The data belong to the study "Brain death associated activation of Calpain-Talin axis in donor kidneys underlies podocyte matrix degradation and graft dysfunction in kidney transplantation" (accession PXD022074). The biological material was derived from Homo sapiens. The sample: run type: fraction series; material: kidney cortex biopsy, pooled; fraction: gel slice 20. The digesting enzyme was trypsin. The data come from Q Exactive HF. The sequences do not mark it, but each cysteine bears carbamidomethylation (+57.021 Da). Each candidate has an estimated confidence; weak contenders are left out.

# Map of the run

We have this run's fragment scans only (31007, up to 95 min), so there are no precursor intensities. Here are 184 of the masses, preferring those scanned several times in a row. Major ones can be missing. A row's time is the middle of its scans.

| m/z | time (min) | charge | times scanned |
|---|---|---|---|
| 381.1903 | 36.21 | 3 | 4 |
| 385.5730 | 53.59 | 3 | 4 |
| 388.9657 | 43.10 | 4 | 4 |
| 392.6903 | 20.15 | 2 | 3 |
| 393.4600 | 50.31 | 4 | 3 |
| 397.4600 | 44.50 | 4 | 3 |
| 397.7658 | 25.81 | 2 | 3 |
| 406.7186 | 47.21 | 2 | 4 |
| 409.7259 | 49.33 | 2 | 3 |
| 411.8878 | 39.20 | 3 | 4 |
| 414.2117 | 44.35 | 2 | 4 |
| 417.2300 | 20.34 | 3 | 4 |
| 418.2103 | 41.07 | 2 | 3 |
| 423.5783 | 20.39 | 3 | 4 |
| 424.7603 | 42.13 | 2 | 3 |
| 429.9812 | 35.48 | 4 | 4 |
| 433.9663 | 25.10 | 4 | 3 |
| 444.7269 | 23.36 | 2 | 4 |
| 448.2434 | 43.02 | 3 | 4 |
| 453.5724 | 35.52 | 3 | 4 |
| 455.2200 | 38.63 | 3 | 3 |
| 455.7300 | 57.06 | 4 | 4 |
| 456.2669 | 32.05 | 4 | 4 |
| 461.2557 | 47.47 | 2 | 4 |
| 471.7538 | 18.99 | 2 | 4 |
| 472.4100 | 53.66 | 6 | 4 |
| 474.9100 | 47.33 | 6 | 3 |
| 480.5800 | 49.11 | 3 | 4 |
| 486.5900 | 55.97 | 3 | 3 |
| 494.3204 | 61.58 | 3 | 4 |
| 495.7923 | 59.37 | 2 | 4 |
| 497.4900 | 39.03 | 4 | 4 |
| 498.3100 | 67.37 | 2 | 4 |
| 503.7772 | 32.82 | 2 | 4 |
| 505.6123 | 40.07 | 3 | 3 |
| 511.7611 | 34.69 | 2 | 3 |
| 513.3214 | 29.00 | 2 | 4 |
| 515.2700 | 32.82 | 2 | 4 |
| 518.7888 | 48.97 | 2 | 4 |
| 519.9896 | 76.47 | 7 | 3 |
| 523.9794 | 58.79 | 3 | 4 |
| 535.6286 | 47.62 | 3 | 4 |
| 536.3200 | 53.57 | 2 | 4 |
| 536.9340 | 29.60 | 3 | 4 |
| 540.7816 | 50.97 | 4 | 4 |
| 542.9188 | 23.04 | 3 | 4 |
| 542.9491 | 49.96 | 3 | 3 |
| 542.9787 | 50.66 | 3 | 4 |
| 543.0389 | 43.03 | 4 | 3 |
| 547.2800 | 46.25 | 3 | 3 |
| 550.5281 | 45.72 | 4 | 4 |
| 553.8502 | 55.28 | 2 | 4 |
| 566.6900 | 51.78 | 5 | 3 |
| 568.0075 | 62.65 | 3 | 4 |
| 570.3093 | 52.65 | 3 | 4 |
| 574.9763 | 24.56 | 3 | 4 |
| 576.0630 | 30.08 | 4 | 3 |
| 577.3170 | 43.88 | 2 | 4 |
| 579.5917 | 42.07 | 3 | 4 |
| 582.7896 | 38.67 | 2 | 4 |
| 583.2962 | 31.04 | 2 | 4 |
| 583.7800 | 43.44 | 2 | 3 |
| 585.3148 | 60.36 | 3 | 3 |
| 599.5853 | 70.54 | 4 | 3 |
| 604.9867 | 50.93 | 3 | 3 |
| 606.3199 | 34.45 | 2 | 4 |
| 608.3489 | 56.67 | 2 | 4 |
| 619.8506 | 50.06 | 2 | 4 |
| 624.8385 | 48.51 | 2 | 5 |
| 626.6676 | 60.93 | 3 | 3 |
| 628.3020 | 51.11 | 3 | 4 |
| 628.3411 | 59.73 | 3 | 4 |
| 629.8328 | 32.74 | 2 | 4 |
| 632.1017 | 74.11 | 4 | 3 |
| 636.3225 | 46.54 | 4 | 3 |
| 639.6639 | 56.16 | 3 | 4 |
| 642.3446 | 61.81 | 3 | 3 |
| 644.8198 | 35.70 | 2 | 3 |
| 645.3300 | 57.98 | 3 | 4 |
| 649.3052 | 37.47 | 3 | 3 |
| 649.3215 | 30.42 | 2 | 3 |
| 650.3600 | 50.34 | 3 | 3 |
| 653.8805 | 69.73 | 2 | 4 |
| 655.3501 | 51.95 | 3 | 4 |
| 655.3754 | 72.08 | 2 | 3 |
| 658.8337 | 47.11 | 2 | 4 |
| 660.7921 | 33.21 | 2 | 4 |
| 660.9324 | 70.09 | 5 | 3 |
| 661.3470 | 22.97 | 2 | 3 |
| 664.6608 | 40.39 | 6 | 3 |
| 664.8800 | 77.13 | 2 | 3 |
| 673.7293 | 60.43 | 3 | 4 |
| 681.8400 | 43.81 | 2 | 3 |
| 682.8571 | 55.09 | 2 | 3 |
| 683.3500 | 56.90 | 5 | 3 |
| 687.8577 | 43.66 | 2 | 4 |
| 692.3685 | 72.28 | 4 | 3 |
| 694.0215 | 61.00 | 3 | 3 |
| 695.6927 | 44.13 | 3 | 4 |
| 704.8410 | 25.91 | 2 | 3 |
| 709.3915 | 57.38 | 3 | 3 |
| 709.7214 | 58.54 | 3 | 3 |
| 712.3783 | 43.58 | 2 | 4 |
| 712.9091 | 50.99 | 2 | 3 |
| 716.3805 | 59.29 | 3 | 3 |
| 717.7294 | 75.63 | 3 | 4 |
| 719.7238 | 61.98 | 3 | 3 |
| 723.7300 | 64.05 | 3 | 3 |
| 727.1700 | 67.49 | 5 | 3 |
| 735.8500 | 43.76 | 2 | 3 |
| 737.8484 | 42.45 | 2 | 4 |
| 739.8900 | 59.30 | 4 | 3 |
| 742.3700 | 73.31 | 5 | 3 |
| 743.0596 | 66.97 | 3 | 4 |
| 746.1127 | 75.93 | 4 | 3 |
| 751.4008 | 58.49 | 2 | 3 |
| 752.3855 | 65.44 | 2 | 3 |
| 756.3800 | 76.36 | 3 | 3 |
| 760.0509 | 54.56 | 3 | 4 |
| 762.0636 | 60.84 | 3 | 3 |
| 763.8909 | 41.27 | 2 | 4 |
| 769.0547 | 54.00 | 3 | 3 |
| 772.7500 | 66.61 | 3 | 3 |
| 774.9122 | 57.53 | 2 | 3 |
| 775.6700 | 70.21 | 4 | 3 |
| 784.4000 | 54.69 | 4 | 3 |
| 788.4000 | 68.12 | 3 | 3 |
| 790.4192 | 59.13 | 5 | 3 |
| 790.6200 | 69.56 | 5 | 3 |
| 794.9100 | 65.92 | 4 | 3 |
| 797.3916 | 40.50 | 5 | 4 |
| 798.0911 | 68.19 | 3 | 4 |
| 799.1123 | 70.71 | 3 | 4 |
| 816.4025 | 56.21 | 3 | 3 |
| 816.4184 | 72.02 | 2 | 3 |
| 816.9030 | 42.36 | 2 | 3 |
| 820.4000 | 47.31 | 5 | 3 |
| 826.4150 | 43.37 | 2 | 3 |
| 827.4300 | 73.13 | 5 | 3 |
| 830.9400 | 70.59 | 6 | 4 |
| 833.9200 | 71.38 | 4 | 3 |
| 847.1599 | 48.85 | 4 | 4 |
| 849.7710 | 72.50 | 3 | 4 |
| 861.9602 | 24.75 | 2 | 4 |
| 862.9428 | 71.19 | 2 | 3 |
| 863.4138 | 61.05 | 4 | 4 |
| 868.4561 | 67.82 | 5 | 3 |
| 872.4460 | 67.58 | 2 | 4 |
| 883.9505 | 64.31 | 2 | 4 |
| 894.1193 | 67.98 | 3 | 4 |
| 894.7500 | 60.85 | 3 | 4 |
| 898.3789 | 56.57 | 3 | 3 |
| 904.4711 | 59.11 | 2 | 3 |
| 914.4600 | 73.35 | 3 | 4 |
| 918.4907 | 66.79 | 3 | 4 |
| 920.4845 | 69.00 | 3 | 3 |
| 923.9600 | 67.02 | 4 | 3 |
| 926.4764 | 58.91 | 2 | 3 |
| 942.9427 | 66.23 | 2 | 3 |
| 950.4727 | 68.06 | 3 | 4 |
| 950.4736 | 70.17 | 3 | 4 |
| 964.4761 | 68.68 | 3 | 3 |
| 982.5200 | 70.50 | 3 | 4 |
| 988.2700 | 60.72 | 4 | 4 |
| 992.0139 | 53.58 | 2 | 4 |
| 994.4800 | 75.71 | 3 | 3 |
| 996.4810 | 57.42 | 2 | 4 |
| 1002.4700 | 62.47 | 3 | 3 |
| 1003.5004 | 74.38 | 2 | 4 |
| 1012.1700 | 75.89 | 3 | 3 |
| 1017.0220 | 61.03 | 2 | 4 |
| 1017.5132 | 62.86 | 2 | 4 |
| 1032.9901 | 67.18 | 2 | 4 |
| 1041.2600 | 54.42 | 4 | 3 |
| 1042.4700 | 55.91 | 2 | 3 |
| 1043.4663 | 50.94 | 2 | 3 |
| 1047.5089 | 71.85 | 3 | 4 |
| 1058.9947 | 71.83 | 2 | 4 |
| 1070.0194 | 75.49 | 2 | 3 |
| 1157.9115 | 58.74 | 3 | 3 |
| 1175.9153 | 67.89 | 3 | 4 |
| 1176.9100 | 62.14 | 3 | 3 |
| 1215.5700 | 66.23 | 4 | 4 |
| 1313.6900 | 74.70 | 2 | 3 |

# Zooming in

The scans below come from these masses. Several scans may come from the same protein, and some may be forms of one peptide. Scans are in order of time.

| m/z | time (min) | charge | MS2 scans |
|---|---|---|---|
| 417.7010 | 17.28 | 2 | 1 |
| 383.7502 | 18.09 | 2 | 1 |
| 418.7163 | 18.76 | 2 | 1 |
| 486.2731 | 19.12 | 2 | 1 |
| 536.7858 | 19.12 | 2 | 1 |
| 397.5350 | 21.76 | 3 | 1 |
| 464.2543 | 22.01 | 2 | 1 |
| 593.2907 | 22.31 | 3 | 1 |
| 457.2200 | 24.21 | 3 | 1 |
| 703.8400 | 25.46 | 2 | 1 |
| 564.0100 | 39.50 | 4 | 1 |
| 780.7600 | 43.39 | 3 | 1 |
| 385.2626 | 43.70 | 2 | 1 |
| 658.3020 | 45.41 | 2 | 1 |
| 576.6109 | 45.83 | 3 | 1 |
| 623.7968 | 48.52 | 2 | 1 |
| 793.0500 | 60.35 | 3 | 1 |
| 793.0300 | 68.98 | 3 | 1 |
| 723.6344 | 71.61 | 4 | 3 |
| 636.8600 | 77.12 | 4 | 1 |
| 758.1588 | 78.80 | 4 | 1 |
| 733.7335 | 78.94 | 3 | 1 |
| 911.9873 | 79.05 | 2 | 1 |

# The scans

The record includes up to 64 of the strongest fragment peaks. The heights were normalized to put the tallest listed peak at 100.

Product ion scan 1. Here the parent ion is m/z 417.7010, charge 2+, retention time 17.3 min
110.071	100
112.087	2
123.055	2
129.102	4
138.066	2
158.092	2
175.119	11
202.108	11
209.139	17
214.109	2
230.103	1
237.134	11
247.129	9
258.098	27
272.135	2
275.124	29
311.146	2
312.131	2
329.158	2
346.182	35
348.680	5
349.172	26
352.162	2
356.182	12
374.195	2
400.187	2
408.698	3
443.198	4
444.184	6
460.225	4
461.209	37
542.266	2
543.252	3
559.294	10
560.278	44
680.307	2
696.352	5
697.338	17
Possible sequences:
1. HHVN[+0.9840]GNR (probable, 90%)
From: Mitochondrial peptide methionine sulfoxide reductase (MSRA, Q9UJ68)
Peak assignments: {"imm H": 110.071, "y5": 560.278, "y4": 461.209, "y3": 346.182, "b2": 275.124, "y6(2+)": 349.172, "y6": 697.338, "int(HV-CO)": 209.139, "b3-H2O": 356.182, "y1": 175.119, "int(HV)": 237.134, "a2": 247.129, "y4-NH3": 444.184, "y4-H2O": 443.198, "y5-NH3": 543.252, "prec-H2O(2+)": 408.698, "int(HVN[+0.9840])": 352.162, "y1-NH3": 158.092, "y3-NH3": 329.158, "imm R-NH3": 112.087, "y2-NH3": 272.135, "y6-NH3": 680.307, "b3": 374.195}

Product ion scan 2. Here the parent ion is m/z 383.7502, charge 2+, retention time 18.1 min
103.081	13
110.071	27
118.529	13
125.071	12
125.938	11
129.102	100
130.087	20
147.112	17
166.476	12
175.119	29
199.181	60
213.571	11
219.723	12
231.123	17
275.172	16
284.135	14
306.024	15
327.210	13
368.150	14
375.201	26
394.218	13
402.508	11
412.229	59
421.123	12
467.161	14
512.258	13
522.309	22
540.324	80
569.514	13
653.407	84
Possible sequences:
1. ILKHGAK (confident, 98%)
From: Myosin regulatory light polypeptide 9 (MYL9, P24844) (or a close relative)
Peak assignments: {"y1-H2O": 129.102, "y6": 653.407, "y5": 540.324, "a2": 199.181, "y4": 412.229, "imm H": 110.071, "y1-NH3": 130.087, "y1": 147.112, "y3": 275.172, "y6(2+)": 327.210, "y4-H2O": 394.218}

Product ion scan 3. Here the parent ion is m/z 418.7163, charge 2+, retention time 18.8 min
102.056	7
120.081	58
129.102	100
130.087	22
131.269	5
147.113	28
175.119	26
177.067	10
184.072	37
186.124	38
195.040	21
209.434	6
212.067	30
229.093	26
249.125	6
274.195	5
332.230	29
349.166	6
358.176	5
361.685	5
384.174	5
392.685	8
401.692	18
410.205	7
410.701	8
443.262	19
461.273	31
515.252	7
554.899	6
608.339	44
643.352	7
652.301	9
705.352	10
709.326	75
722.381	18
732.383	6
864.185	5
Possible sequences:
1. NNFEGKK (confident, 99%)
From: Molybdopterin synthase catalytic subunit (MOCS2, O96007)
Peak assignments: {"y1-H2O": 129.102, "imm F": 120.081, "y5": 608.339, "int(GK)": 186.124, "y4": 461.273, "b2-NH3": 212.067, "y3": 332.230, "y1": 147.113, "b2": 229.093, "y1-NH3": 130.087, "y4-H2O": 443.262, "y6": 722.381, "y6-NH3": 705.352, "prec-NH3(2+)": 410.205, "imm E": 102.056}

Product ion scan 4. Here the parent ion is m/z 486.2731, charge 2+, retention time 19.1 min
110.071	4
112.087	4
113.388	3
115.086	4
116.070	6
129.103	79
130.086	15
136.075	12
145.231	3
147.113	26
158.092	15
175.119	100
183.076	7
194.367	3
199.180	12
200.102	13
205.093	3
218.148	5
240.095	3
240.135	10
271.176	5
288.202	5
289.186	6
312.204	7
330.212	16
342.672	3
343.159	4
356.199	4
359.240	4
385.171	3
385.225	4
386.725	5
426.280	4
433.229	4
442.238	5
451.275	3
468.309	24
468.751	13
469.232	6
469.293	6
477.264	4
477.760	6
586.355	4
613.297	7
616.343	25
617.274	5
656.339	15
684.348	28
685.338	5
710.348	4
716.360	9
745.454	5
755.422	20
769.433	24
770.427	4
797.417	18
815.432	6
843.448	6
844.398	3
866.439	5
Possible sequences:
1. AQREQAIR (probable, 95%)
From: Large ribosomal subunit protein eL24 (RPL24, P83731)
Peak assignments: {"y1": 175.119, "b6": 684.348, "y5": 616.343, "a7": 769.433, "y6-NH3": 755.422, "b7": 797.417, "y1-NH3": 158.092, "b2": 200.102, "b2-NH3": 183.076, "b5": 613.297, "prec-NH3(2+)": 477.760, "y2-NH3": 271.176, "y6(2+)": 386.725, "y7-NH3(2+)": 442.238, "y2": 288.202, "prec-H2O(2+)": 477.264, "imm R-NH3": 112.087, "y3": 359.240, "b3": 356.199, "b6(2+)": 342.672}

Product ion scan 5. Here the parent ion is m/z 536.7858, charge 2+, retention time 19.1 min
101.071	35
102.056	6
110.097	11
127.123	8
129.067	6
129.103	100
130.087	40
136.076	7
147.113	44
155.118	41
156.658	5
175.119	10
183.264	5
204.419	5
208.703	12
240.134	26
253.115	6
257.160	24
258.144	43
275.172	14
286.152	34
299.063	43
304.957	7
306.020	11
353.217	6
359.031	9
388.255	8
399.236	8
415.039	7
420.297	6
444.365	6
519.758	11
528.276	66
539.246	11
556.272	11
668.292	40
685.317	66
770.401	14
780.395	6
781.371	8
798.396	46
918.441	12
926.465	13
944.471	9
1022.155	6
Possible sequences:
1. [+26.0157]-KGQSEEIQK (likely, 75%)
From: Large ribosomal subunit protein eL24 (RPL24, P83731), if the peptide is right
Peak assignments: {"y1-H2O": 129.103, "prec-NH3(2+)": 528.276, "b6": 685.317, "b7": 798.396, "y1": 147.113, "y2-NH3": 258.144, "b1": 155.118, "b6-NH3": 668.292, "y1-NH3": 130.087, "imm Q": 101.071, "y2-H2O": 257.160, "a7": 770.401, "y2": 275.172, "b8": 926.465, "y8": 918.441, "b5": 556.272, "b5-NH3": 539.246, "a1": 127.123, "y3": 388.255, "b7-NH3": 781.371, "imm E": 102.056, "b7-H2O": 780.395}

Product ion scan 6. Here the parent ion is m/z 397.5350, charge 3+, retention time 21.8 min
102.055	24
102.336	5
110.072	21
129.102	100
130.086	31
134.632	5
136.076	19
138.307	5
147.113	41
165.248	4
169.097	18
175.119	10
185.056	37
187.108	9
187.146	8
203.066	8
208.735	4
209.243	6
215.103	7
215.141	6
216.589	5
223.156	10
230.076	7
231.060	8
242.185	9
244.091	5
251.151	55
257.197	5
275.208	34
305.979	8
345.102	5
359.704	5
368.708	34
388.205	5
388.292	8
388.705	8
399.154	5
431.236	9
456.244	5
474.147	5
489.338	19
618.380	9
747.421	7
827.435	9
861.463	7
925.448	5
Possible sequences:
1. VDDNEETIKK (confident, 99%)
From: Adenylate kinase isoenzyme 1 (AK1, P00568)
Peak assignments: {"y1-H2O": 129.102, "y1": 147.113, "y2": 275.208, "y1-NH3": 130.086, "imm E": 102.055, "y4": 489.338, "y7(2+)": 431.236, "y5": 618.380, "a2": 187.108, "y3": 388.292, "y6": 747.421, "y7": 861.463, "b2": 215.103, "y2-H2O": 257.197, "int(DDN)": 345.102, "int(DDNE)": 474.147}

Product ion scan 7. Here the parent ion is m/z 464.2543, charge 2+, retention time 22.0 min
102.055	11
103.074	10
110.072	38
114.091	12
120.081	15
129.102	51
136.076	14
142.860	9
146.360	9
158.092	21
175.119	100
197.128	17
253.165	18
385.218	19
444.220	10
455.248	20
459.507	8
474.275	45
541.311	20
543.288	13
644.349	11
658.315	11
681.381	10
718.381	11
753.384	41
Possible sequences:
1. IRDVGPDR (confident, 99%)
From: ATP synthase subunit s, mitochondrial (DMAC2L, Q99766)
Peak assignments: {"y1": 175.119, "b7": 753.384, "y1-NH3": 158.092, "b5": 541.311, "prec-H2O(2+)": 455.248, "b3": 385.218, "b2-NH3": 253.165, "y5": 543.288, "y6": 658.315, "y4": 444.220}

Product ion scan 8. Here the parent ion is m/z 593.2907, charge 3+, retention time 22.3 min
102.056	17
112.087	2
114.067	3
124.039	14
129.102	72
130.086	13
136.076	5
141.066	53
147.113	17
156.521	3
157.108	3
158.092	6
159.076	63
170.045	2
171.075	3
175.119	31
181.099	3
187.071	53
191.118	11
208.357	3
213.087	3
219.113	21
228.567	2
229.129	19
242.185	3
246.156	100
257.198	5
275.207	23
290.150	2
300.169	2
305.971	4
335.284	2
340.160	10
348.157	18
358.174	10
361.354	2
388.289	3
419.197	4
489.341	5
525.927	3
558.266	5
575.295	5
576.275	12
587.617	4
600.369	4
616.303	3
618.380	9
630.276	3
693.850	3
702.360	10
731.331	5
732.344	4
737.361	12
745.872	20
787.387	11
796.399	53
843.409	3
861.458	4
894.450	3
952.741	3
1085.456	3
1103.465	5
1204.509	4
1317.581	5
Against scan 6, this peptide measures about 587.27 Da heavier. Shared peaks include that scan's y1, y2, y3, y4, y5 and y7.
Possible sequences:
1. GETSGRVDDNEETIKK (confident, 99%)
From: Adenylate kinase isoenzyme 1 (AK1, P00568)
Peak assignments: {"y1-H2O": 129.102, "a2": 159.076, "b2": 187.071, "y14(2+)": 796.399, "y2": 275.207, "y13(2+)": 745.872, "y1": 147.113, "imm E": 102.056, "y1-NH3": 130.086, "y13-NH3(2+)": 737.361, "y14-H2O(2+)": 787.387, "y12(2+)": 702.360, "y5": 618.380, "y4": 489.341, "y2-H2O": 257.198, "prec-NH3(3+)": 587.617, "y7": 861.458, "y5-H2O": 600.369, "y3": 388.289, "y12-NH3(2+)": 693.850, "imm R-NH3": 112.087}

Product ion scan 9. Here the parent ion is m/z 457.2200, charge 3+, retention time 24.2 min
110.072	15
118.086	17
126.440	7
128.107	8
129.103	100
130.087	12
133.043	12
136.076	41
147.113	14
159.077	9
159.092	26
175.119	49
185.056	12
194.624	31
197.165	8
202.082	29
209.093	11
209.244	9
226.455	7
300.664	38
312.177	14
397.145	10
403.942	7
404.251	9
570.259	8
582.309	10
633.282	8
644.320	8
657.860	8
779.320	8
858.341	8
Possible sequences: no confident match

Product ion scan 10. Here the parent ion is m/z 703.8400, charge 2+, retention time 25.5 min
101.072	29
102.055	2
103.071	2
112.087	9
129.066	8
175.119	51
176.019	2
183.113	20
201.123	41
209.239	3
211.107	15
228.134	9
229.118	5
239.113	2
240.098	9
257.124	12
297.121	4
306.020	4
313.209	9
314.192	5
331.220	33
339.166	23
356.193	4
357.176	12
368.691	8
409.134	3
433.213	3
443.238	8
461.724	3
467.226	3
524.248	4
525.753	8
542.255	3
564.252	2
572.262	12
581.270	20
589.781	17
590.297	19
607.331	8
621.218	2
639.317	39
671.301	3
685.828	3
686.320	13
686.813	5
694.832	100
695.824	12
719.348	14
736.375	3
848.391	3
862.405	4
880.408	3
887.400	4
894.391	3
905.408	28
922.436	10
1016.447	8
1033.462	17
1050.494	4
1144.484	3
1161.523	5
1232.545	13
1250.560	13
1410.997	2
Possible sequences:
1. EVQQGEEFERR (confident, 99%)
From: Adenylate kinase isoenzyme 1 (AK1, P00568)
Peak assignments: {"prec-H2O(2+)": 694.832, "y1": 175.119, "a2": 201.123, "y10(2+)": 639.317, "y2": 331.220, "imm Q": 101.072, "y7-NH3": 905.408, "b3-H2O": 339.166, "y9-NH3(2+)": 581.270, "y8-NH3": 1033.462, "y9(2+)": 589.781, "b2-H2O": 211.107, "y5-NH3": 719.348, "b10": 1232.545, "b3": 357.176, "int(QQ)": 257.124, "y7": 922.436, "imm R-NH3": 112.087, "int(VQ)": 228.134, "y2-H2O": 313.209, "y4": 607.331, "y8(2+)": 525.753, "y5(2+)": 368.691, "y3-NH3": 443.238, "b2": 229.118, "y9-NH3": 1161.523, "y2-NH3": 314.192, "y8": 1050.494, "b5-H2O": 524.248, "int(VQQ)": 356.193, "y5": 736.375, "y6-NH3": 848.391, "y7(2+)": 461.724, "b5": 542.255, "b6": 671.301, "b4-H2O": 467.226, "y6(2+)": 433.213, "a1": 102.055}

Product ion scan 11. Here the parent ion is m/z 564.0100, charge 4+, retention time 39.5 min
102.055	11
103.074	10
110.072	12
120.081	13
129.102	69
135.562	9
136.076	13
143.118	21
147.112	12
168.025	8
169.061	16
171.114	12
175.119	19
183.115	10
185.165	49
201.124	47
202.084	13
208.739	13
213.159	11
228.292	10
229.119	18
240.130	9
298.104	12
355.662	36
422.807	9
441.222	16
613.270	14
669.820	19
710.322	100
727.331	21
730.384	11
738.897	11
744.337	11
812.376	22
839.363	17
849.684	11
Possible sequences:
1. EGESNLGLDLEEKEPGDHER (probable, 90%)
From: Small integral membrane protein 24 (SMIM24, O75264)
Peak assignments: {"y6": 710.322, "int(LD-CO)": 201.124, "y6(2+)": 355.662, "y14(2+)": 812.376, "int(LG-CO)": 143.118, "y12(2+)": 727.331, "y11(2+)": 669.820, "y1": 175.119, "int(LD)": 229.119, "y7": 839.363, "y3": 441.222, "b2-H2O": 169.061, "y5": 613.270, "int(SN)": 202.084, "b3-H2O": 298.104, "imm H": 110.072, "int(LG)": 171.114, "a1": 102.055}

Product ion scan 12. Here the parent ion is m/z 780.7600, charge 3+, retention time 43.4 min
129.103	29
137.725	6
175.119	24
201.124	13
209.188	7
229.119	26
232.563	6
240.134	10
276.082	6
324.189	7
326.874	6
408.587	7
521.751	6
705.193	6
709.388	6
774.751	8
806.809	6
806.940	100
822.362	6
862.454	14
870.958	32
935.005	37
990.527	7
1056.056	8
Possible sequences:
1. EVLEKQPVLSQTEARDLVER isolated at M+1 (probable, 90%)
From: Proteasome subunit beta type-4 (PSMB4, P28070)
Peak assignments: {"y14(2+)": 806.940, "y16(2+)": 935.005, "y15(2+)": 870.958, "b2": 229.119, "y1": 175.119, "y15-NH3(2+)": 862.454, "a2": 201.124, "prec-NH3(3+)": 774.751, "y18(2+)": 1056.056, "y17-H2O(2+)": 990.527, "b3-H2O": 324.189, "b6-H2O": 709.388}

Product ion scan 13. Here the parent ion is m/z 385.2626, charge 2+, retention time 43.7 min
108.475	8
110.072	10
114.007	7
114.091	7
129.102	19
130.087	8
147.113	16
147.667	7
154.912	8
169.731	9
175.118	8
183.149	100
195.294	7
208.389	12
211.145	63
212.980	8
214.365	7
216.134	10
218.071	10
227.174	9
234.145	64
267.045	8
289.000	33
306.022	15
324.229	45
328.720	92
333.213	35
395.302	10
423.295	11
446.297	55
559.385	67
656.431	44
Possible sequences:
1. LPLLVSK (possible, 45%)
2. LPILVSK (possible, 45%)
3. LPLLSVK (unlikely, 10%)
From: Phosphopantothenoylcysteine decarboxylase (PPCDC, Q96CD2) (or a close relative)
Peak assignments under the best match: {"a2": 183.149, "y6(2+)": 328.720, "y5": 559.385, "y2": 234.145, "b2": 211.145, "y4": 446.297, "b3": 324.229, "y6": 656.431, "y3": 333.213, "y1-H2O": 129.102, "y1": 147.113, "int(PLLV)": 423.295, "y2-H2O": 216.134, "int(LL)": 227.174, "y1-NH3": 130.087}

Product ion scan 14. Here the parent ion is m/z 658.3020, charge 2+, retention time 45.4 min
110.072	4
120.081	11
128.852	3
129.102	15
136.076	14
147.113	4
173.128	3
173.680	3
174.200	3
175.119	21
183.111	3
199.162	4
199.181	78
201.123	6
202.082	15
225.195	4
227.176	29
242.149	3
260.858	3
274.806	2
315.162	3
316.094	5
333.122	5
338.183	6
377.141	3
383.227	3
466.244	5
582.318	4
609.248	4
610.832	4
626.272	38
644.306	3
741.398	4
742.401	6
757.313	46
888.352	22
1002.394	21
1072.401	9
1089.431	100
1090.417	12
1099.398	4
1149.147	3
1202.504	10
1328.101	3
Possible sequences:
1. LLSNMMCQYR (confident, 99%)
From: Proteasome subunit beta type-8 (PSMB8, P28062)
Peak assignments: {"y8": 1089.431, "a2": 199.181, "y5": 757.313, "y4": 626.272, "b2": 227.176, "y6": 888.352, "y1": 175.119, "y7": 1002.394, "int(SN)": 202.082, "imm Y": 136.076, "y9": 1202.504, "y8-NH3": 1072.401, "y2": 338.183, "int(LS)": 201.123, "y3": 466.244, "int(SNM)": 333.122, "y4-NH3": 609.248, "int(LS-H2O)": 183.111, "int(LS-CO)": 173.128}

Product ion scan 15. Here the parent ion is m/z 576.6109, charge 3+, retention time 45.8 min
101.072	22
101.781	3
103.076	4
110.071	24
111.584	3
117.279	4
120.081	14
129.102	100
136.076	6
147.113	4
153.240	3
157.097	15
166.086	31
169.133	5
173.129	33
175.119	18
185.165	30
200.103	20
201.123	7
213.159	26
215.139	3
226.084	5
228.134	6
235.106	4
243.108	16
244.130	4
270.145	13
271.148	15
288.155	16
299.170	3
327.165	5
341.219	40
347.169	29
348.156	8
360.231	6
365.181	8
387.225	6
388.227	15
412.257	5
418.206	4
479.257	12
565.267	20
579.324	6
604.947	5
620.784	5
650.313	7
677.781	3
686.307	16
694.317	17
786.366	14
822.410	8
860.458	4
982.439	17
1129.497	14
Possible sequences:
1. GVSINQFCKEFNER (confident, 99%)
From: Large ribosomal subunit protein uL11m (MRPL11, Q9Y3B7)
Peak assignments: {"a2": 129.102, "imm Q": 101.072, "y4": 565.267, "y1": 175.119, "y5": 694.317, "y7": 982.439, "y10(2+)": 686.307, "b2": 157.097, "imm F": 120.081, "y12(2+)": 786.366, "y8": 1129.497, "y6": 822.410, "y9-NH3(2+)": 620.784, "b3": 244.130, "y3": 418.206}

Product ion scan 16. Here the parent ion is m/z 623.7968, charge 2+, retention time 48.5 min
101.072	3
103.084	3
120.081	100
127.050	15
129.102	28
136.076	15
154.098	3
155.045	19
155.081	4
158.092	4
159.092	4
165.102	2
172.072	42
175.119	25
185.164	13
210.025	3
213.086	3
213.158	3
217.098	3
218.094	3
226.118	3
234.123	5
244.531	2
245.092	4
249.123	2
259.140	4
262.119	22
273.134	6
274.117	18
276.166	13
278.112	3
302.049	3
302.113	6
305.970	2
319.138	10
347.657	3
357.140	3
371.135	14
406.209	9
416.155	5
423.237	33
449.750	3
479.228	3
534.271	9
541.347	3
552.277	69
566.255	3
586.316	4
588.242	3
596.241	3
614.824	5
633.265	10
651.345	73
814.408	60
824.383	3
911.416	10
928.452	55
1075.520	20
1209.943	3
Possible sequences:
1. GNFNYVEFTR (confident, 99%)
From: Myosin regulatory light polypeptide 9 (MYL9, P24844)
Peak assignments: {"imm F": 120.081, "y5": 651.345, "y4": 552.277, "y6": 814.408, "y7": 928.452, "b2": 172.072, "y3": 423.237, "y1": 175.119, "int(NF)": 262.119, "y8": 1075.520, "b2-NH3": 155.045, "imm Y": 136.076, "y2": 276.166, "y7-NH3": 911.416, "b3": 319.138, "y4-H2O": 534.271, "y3-NH3": 406.209, "b3-NH3": 302.113, "b4-NH3": 416.155, "int(NF-CO)": 234.123, "y2-NH3": 259.140, "y1-NH3": 158.092, "int(NY)": 278.112, "b5": 596.241, "int(FT)": 249.123}

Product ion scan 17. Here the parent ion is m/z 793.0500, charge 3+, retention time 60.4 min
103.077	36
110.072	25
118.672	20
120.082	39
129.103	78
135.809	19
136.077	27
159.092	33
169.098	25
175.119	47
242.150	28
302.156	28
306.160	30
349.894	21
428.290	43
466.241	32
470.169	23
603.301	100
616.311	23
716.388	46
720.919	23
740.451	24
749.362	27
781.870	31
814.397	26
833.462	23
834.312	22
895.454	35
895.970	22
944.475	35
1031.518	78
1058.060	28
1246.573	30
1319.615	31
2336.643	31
Possible sequences:
1. EDGWVKVESTDVSDLLHQYR isolated at M+1 (probable, 90%)
From: Proteasome subunit beta type-8 (PSMB8, P28062)
Peak assignments: {"y4": 603.301, "y8": 1031.518, "y1": 175.119, "y5": 716.388, "y15(2+)": 895.454, "imm W": 159.092, "y3": 466.241, "y13(2+)": 781.870, "b11": 1246.573, "y4(2+)": 302.156, "imm Y": 136.077, "b7": 814.397, "imm H": 110.072, "b4-H2O": 470.169}

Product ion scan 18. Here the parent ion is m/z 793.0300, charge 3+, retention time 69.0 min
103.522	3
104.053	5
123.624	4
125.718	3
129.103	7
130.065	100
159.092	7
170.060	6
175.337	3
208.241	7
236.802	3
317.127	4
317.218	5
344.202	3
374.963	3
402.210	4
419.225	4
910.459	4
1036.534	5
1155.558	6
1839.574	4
Possible sequences: no reliable match

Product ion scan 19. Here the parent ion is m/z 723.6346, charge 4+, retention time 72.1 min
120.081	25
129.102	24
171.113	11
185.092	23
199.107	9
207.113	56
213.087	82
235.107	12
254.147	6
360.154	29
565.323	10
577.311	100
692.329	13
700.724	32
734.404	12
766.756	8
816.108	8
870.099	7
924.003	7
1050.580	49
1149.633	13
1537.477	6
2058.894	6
Possible sequences:
1. SFPDFPTPGVVFRDISPVLKDPASFR (probable, 90%)
From: Adenine phosphoribosyltransferase (APRT, P07741)
Peak assignments: {"y5": 577.311, "int(PD)": 213.087, "a2": 207.113, "y19(2+)": 1050.580, "y19(3+)": 700.724, "int(FPD)": 360.154, "imm F": 120.081, "int(SP)": 185.092, "y6": 692.329, "y21(2+)": 1149.633, "b2": 235.107, "y20(3+)": 734.404, "int(PT-CO)": 171.113, "y10(2+)": 565.323, "int(PT)": 199.107, "y21(3+)": 766.756, "y16(2+)": 924.003, "int(PGV)": 254.147}

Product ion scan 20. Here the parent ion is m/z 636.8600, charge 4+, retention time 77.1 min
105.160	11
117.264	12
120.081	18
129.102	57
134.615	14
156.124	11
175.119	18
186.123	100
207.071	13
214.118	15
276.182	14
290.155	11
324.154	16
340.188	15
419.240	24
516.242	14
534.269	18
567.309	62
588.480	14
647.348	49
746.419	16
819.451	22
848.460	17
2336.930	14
Possible sequences:
1. KLSEIMEKGQLVPLETVLDMLR isolated at M+2 (probable, 90%)
From: Adenylate kinase isoenzyme 1 (AK1, P00568)
Peak assignments: {"y5": 647.348, "y3": 419.240, "y4": 534.269, "y1": 175.119, "b15(2+)": 848.460, "y6": 746.419}

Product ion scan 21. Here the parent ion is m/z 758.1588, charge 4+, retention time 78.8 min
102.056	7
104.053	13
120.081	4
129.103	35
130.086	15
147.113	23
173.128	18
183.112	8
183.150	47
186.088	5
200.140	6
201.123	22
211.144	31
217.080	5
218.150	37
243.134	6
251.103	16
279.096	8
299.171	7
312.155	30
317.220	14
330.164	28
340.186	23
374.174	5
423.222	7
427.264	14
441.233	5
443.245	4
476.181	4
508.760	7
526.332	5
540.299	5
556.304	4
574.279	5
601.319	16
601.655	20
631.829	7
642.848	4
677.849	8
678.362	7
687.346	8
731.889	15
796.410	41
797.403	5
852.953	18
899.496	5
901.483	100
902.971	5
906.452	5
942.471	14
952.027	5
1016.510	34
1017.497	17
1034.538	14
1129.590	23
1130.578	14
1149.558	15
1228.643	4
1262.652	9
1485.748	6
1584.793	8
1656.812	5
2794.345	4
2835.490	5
Possible sequences:
1. LSEIMEKGQLVPLETVLDMLRDAMVAK (confident, 99%)
From: Adenylate kinase isoenzyme 1 (AK1, P00568)
Peak assignments: {"y16(2+)": 901.483, "int(PL-CO)": 183.150, "y14(2+)": 796.410, "y2": 218.150, "y1-H2O": 129.103, "b9": 1016.510, "int(PL)": 211.144, "b3-H2O": 312.155, "b3": 330.164, "int(PLE)": 340.186, "y1": 147.113, "b10": 1129.590, "b2": 201.123, "y16(3+) iso1": 601.655, "y15(2+)": 852.953, "a2": 173.128, "y16(3+)": 601.319, "y10": 1149.558, "y13(2+)": 731.889, "y1-NH3": 130.086, "y9": 1034.538, "y3": 317.220, "int(KGQL)": 427.264, "imm M": 104.053, "y11": 1262.652, "b2-H2O": 183.112, "int(GQL)": 299.171, "y11(2+)": 631.829, "imm E": 102.056, "b9(2+)": 508.760, "y2-H2O": 200.140, "int(EI)": 243.134, "b5": 574.279, "int(PLET)": 441.233, "int(SE)": 217.080, "int(EIM)": 374.174, "int(GQ)": 186.088, "int(PLETV)": 540.299, "b4": 443.245, "b10-H2O(2+)": 556.304, "b11": 1228.643}

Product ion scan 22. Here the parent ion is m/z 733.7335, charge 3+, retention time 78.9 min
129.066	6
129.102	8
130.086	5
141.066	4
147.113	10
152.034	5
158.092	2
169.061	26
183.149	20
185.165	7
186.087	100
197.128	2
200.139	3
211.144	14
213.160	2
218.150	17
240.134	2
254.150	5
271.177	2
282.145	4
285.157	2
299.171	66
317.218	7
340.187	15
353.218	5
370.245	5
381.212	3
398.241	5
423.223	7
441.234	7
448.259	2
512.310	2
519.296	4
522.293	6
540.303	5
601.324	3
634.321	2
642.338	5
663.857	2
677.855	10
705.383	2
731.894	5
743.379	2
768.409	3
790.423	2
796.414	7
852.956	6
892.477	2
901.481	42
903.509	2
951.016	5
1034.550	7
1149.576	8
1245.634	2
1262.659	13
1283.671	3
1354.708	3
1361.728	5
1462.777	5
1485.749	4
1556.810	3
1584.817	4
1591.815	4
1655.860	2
Against scan 21, this peptide measures about 830.43 Da lighter. The peaks in common include that scan's y3, y9, y10, y11, y13(2+), y14(2+), y15(2+) and y16(2+). Moved by the same mass: that scan's b9 to 186.087 (b2 here), b10 to 299.171 (b3 here).
Possible sequences:
1. GQLVPLETVLDMLRDAMVAK (confident, 99%)
From: Adenylate kinase isoenzyme 1 (AK1, P00568)
Peak assignments: {"b2": 186.087, "b3": 299.171, "y16(2+)": 901.481, "b2-NH3": 169.061, "int(PL-CO)": 183.149, "y2": 218.150, "int(PLE)": 340.187, "int(PL)": 211.144, "y11": 1262.659, "y1": 147.113, "y1-H2O": 129.102, "y10": 1149.576, "y9": 1034.550, "y14(2+)": 796.414, "int(LV-CO)": 185.165, "int(PLET)": 441.234, "y3": 317.218, "y15(2+)": 852.956, "y1-NH3": 130.086, "y13": 1462.777, "b4": 398.241, "a4": 370.245, "y17(2+)": 951.016, "y12": 1361.728, "y13(2+)": 731.894, "int(PLETV)": 540.303, "b3-NH3": 282.145, "y5": 519.296, "y14": 1591.815, "y2-H2O": 200.139, "b4-NH3": 381.212, "y4": 448.259, "y7": 790.423, "a3": 271.177, "y16-H2O(2+)": 892.477, "int(LV)": 213.160, "y8": 903.509, "y11-NH3": 1245.634, "y6": 634.321, "int(VP)": 197.128, "a2": 158.092}

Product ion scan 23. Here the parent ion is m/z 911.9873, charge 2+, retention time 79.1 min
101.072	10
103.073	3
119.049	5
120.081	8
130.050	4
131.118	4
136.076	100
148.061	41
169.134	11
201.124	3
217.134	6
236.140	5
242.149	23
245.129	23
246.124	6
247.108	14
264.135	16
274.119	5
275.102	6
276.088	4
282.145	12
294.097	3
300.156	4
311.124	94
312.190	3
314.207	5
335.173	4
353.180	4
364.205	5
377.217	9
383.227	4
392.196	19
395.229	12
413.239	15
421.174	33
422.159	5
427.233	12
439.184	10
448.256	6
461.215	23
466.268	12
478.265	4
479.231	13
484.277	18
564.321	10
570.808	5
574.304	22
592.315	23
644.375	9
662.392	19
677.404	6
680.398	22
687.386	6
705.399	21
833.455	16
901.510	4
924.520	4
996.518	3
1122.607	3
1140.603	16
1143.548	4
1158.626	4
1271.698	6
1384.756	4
Possible sequences:
1. [+42.0106]-EKLAPVPFFSLLQYE (probable, 90%)
From: Adenine phosphoribosyltransferase (APRT, P07741)
Peak assignments: {"imm Y": 136.076, "y2": 311.124, "y1": 148.061, "y3-H2O": 421.174, "int(LQ)": 242.149, "int(PF)": 245.129, "int(PFFSL)": 592.315, "b6": 680.398, "int(PFFSLL)": 705.399, "b6-H2O": 662.392, "int(PFF)": 392.196, "b4": 484.277, "b10-H2O": 1140.603, "b3": 413.239, "int(PFFS)": 479.231, "b2-H2O": 282.145, "b4-H2O": 466.268, "b3-H2O": 395.229, "y3": 439.184, "imm Q": 101.072, "imm F": 120.081, "b11": 1271.698, "int(PF-CO)": 217.134, "b10-H2O(2+)": 570.808, "y3-NH3": 422.159, "int(SLL)": 314.207, "y1-H2O": 130.050, "b8": 924.520, "b10": 1158.626, "b2": 300.156, "int(SL)": 201.124}

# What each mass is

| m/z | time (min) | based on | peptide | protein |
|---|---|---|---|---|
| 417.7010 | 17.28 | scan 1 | HHVN[+0.9840]GNR | MSRA |
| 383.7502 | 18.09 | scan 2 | ILKHGAK | MYL9 (or a close relative) |
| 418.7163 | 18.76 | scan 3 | NNFEGKK | MOCS2 |
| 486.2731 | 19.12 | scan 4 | AQREQAIR | RPL24 |
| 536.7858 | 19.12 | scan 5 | [+26.0157]-KGQSEEIQK (uncertain) | RPL24, if the peptide is right |
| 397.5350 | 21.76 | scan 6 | VDDNEETIKK | AK1 |
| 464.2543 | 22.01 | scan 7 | IRDVGPDR | DMAC2L |
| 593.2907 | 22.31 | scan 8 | GETSGRVDDNEETIKK | AK1 |
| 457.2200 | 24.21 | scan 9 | unknown | - |
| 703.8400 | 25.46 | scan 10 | EVQQGEEFERR | AK1 |
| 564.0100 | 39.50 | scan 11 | EGESNLGLDLEEKEPGDHER | SMIM24 |
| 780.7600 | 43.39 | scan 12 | EVLEKQPVLSQTEARDLVER isolated at M+1 | PSMB4 |
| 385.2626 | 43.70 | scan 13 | LPLLVSK (I or L uncertain) | PPCDC (or a close relative) |
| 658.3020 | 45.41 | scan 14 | LLSNMMCQYR | PSMB8 |
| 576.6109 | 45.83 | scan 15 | GVSINQFCKEFNER | MRPL11 |
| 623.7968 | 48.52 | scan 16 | GNFNYVEFTR | MYL9 |
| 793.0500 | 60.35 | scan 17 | EDGWVKVESTDVSDLLHQYR isolated at M+1 | PSMB8 |
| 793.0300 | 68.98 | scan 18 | unknown | - |
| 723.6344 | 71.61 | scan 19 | SFPDFPTPGVVFRDISPVLKDPASFR | APRT |
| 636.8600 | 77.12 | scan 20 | KLSEIMEKGQLVPLETVLDMLR isolated at M+2 | AK1 |
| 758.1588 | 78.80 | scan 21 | LSEIMEKGQLVPLETVLDMLRDAMVAK | AK1 |
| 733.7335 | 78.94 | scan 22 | GQLVPLETVLDMLRDAMVAK | AK1 |
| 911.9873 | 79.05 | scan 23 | [+42.0106]-EKLAPVPFFSLLQYE | APRT |

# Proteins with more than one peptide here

- Scans 2 and 16: 2 peptides of Myosin regulatory light polypeptide 9 (MYL9, P24844). These scans cover residues 152-168 of its 172 residues. 1 of the peptides could also come from a close relative.
- Scans 6, 8, 10, 20, 21 and 22: 6 peptides of Adenylate kinase isoenzyme 1 (AK1, P00568). These scans cover residues 56-83, 98-108 and 133-148 of its 194 residues.
- Scans 14 and 17: 2 peptides of Proteasome subunit beta type-8 (PSMB8, P28062). These scans cover residues 154-163 and 253-272 of its 276 residues.
- Scans 19 and 23: 2 peptides of Adenine phosphoribosyltransferase (APRT, P07741). These scans cover residues 15-40 and 166-180 of its 180 residues.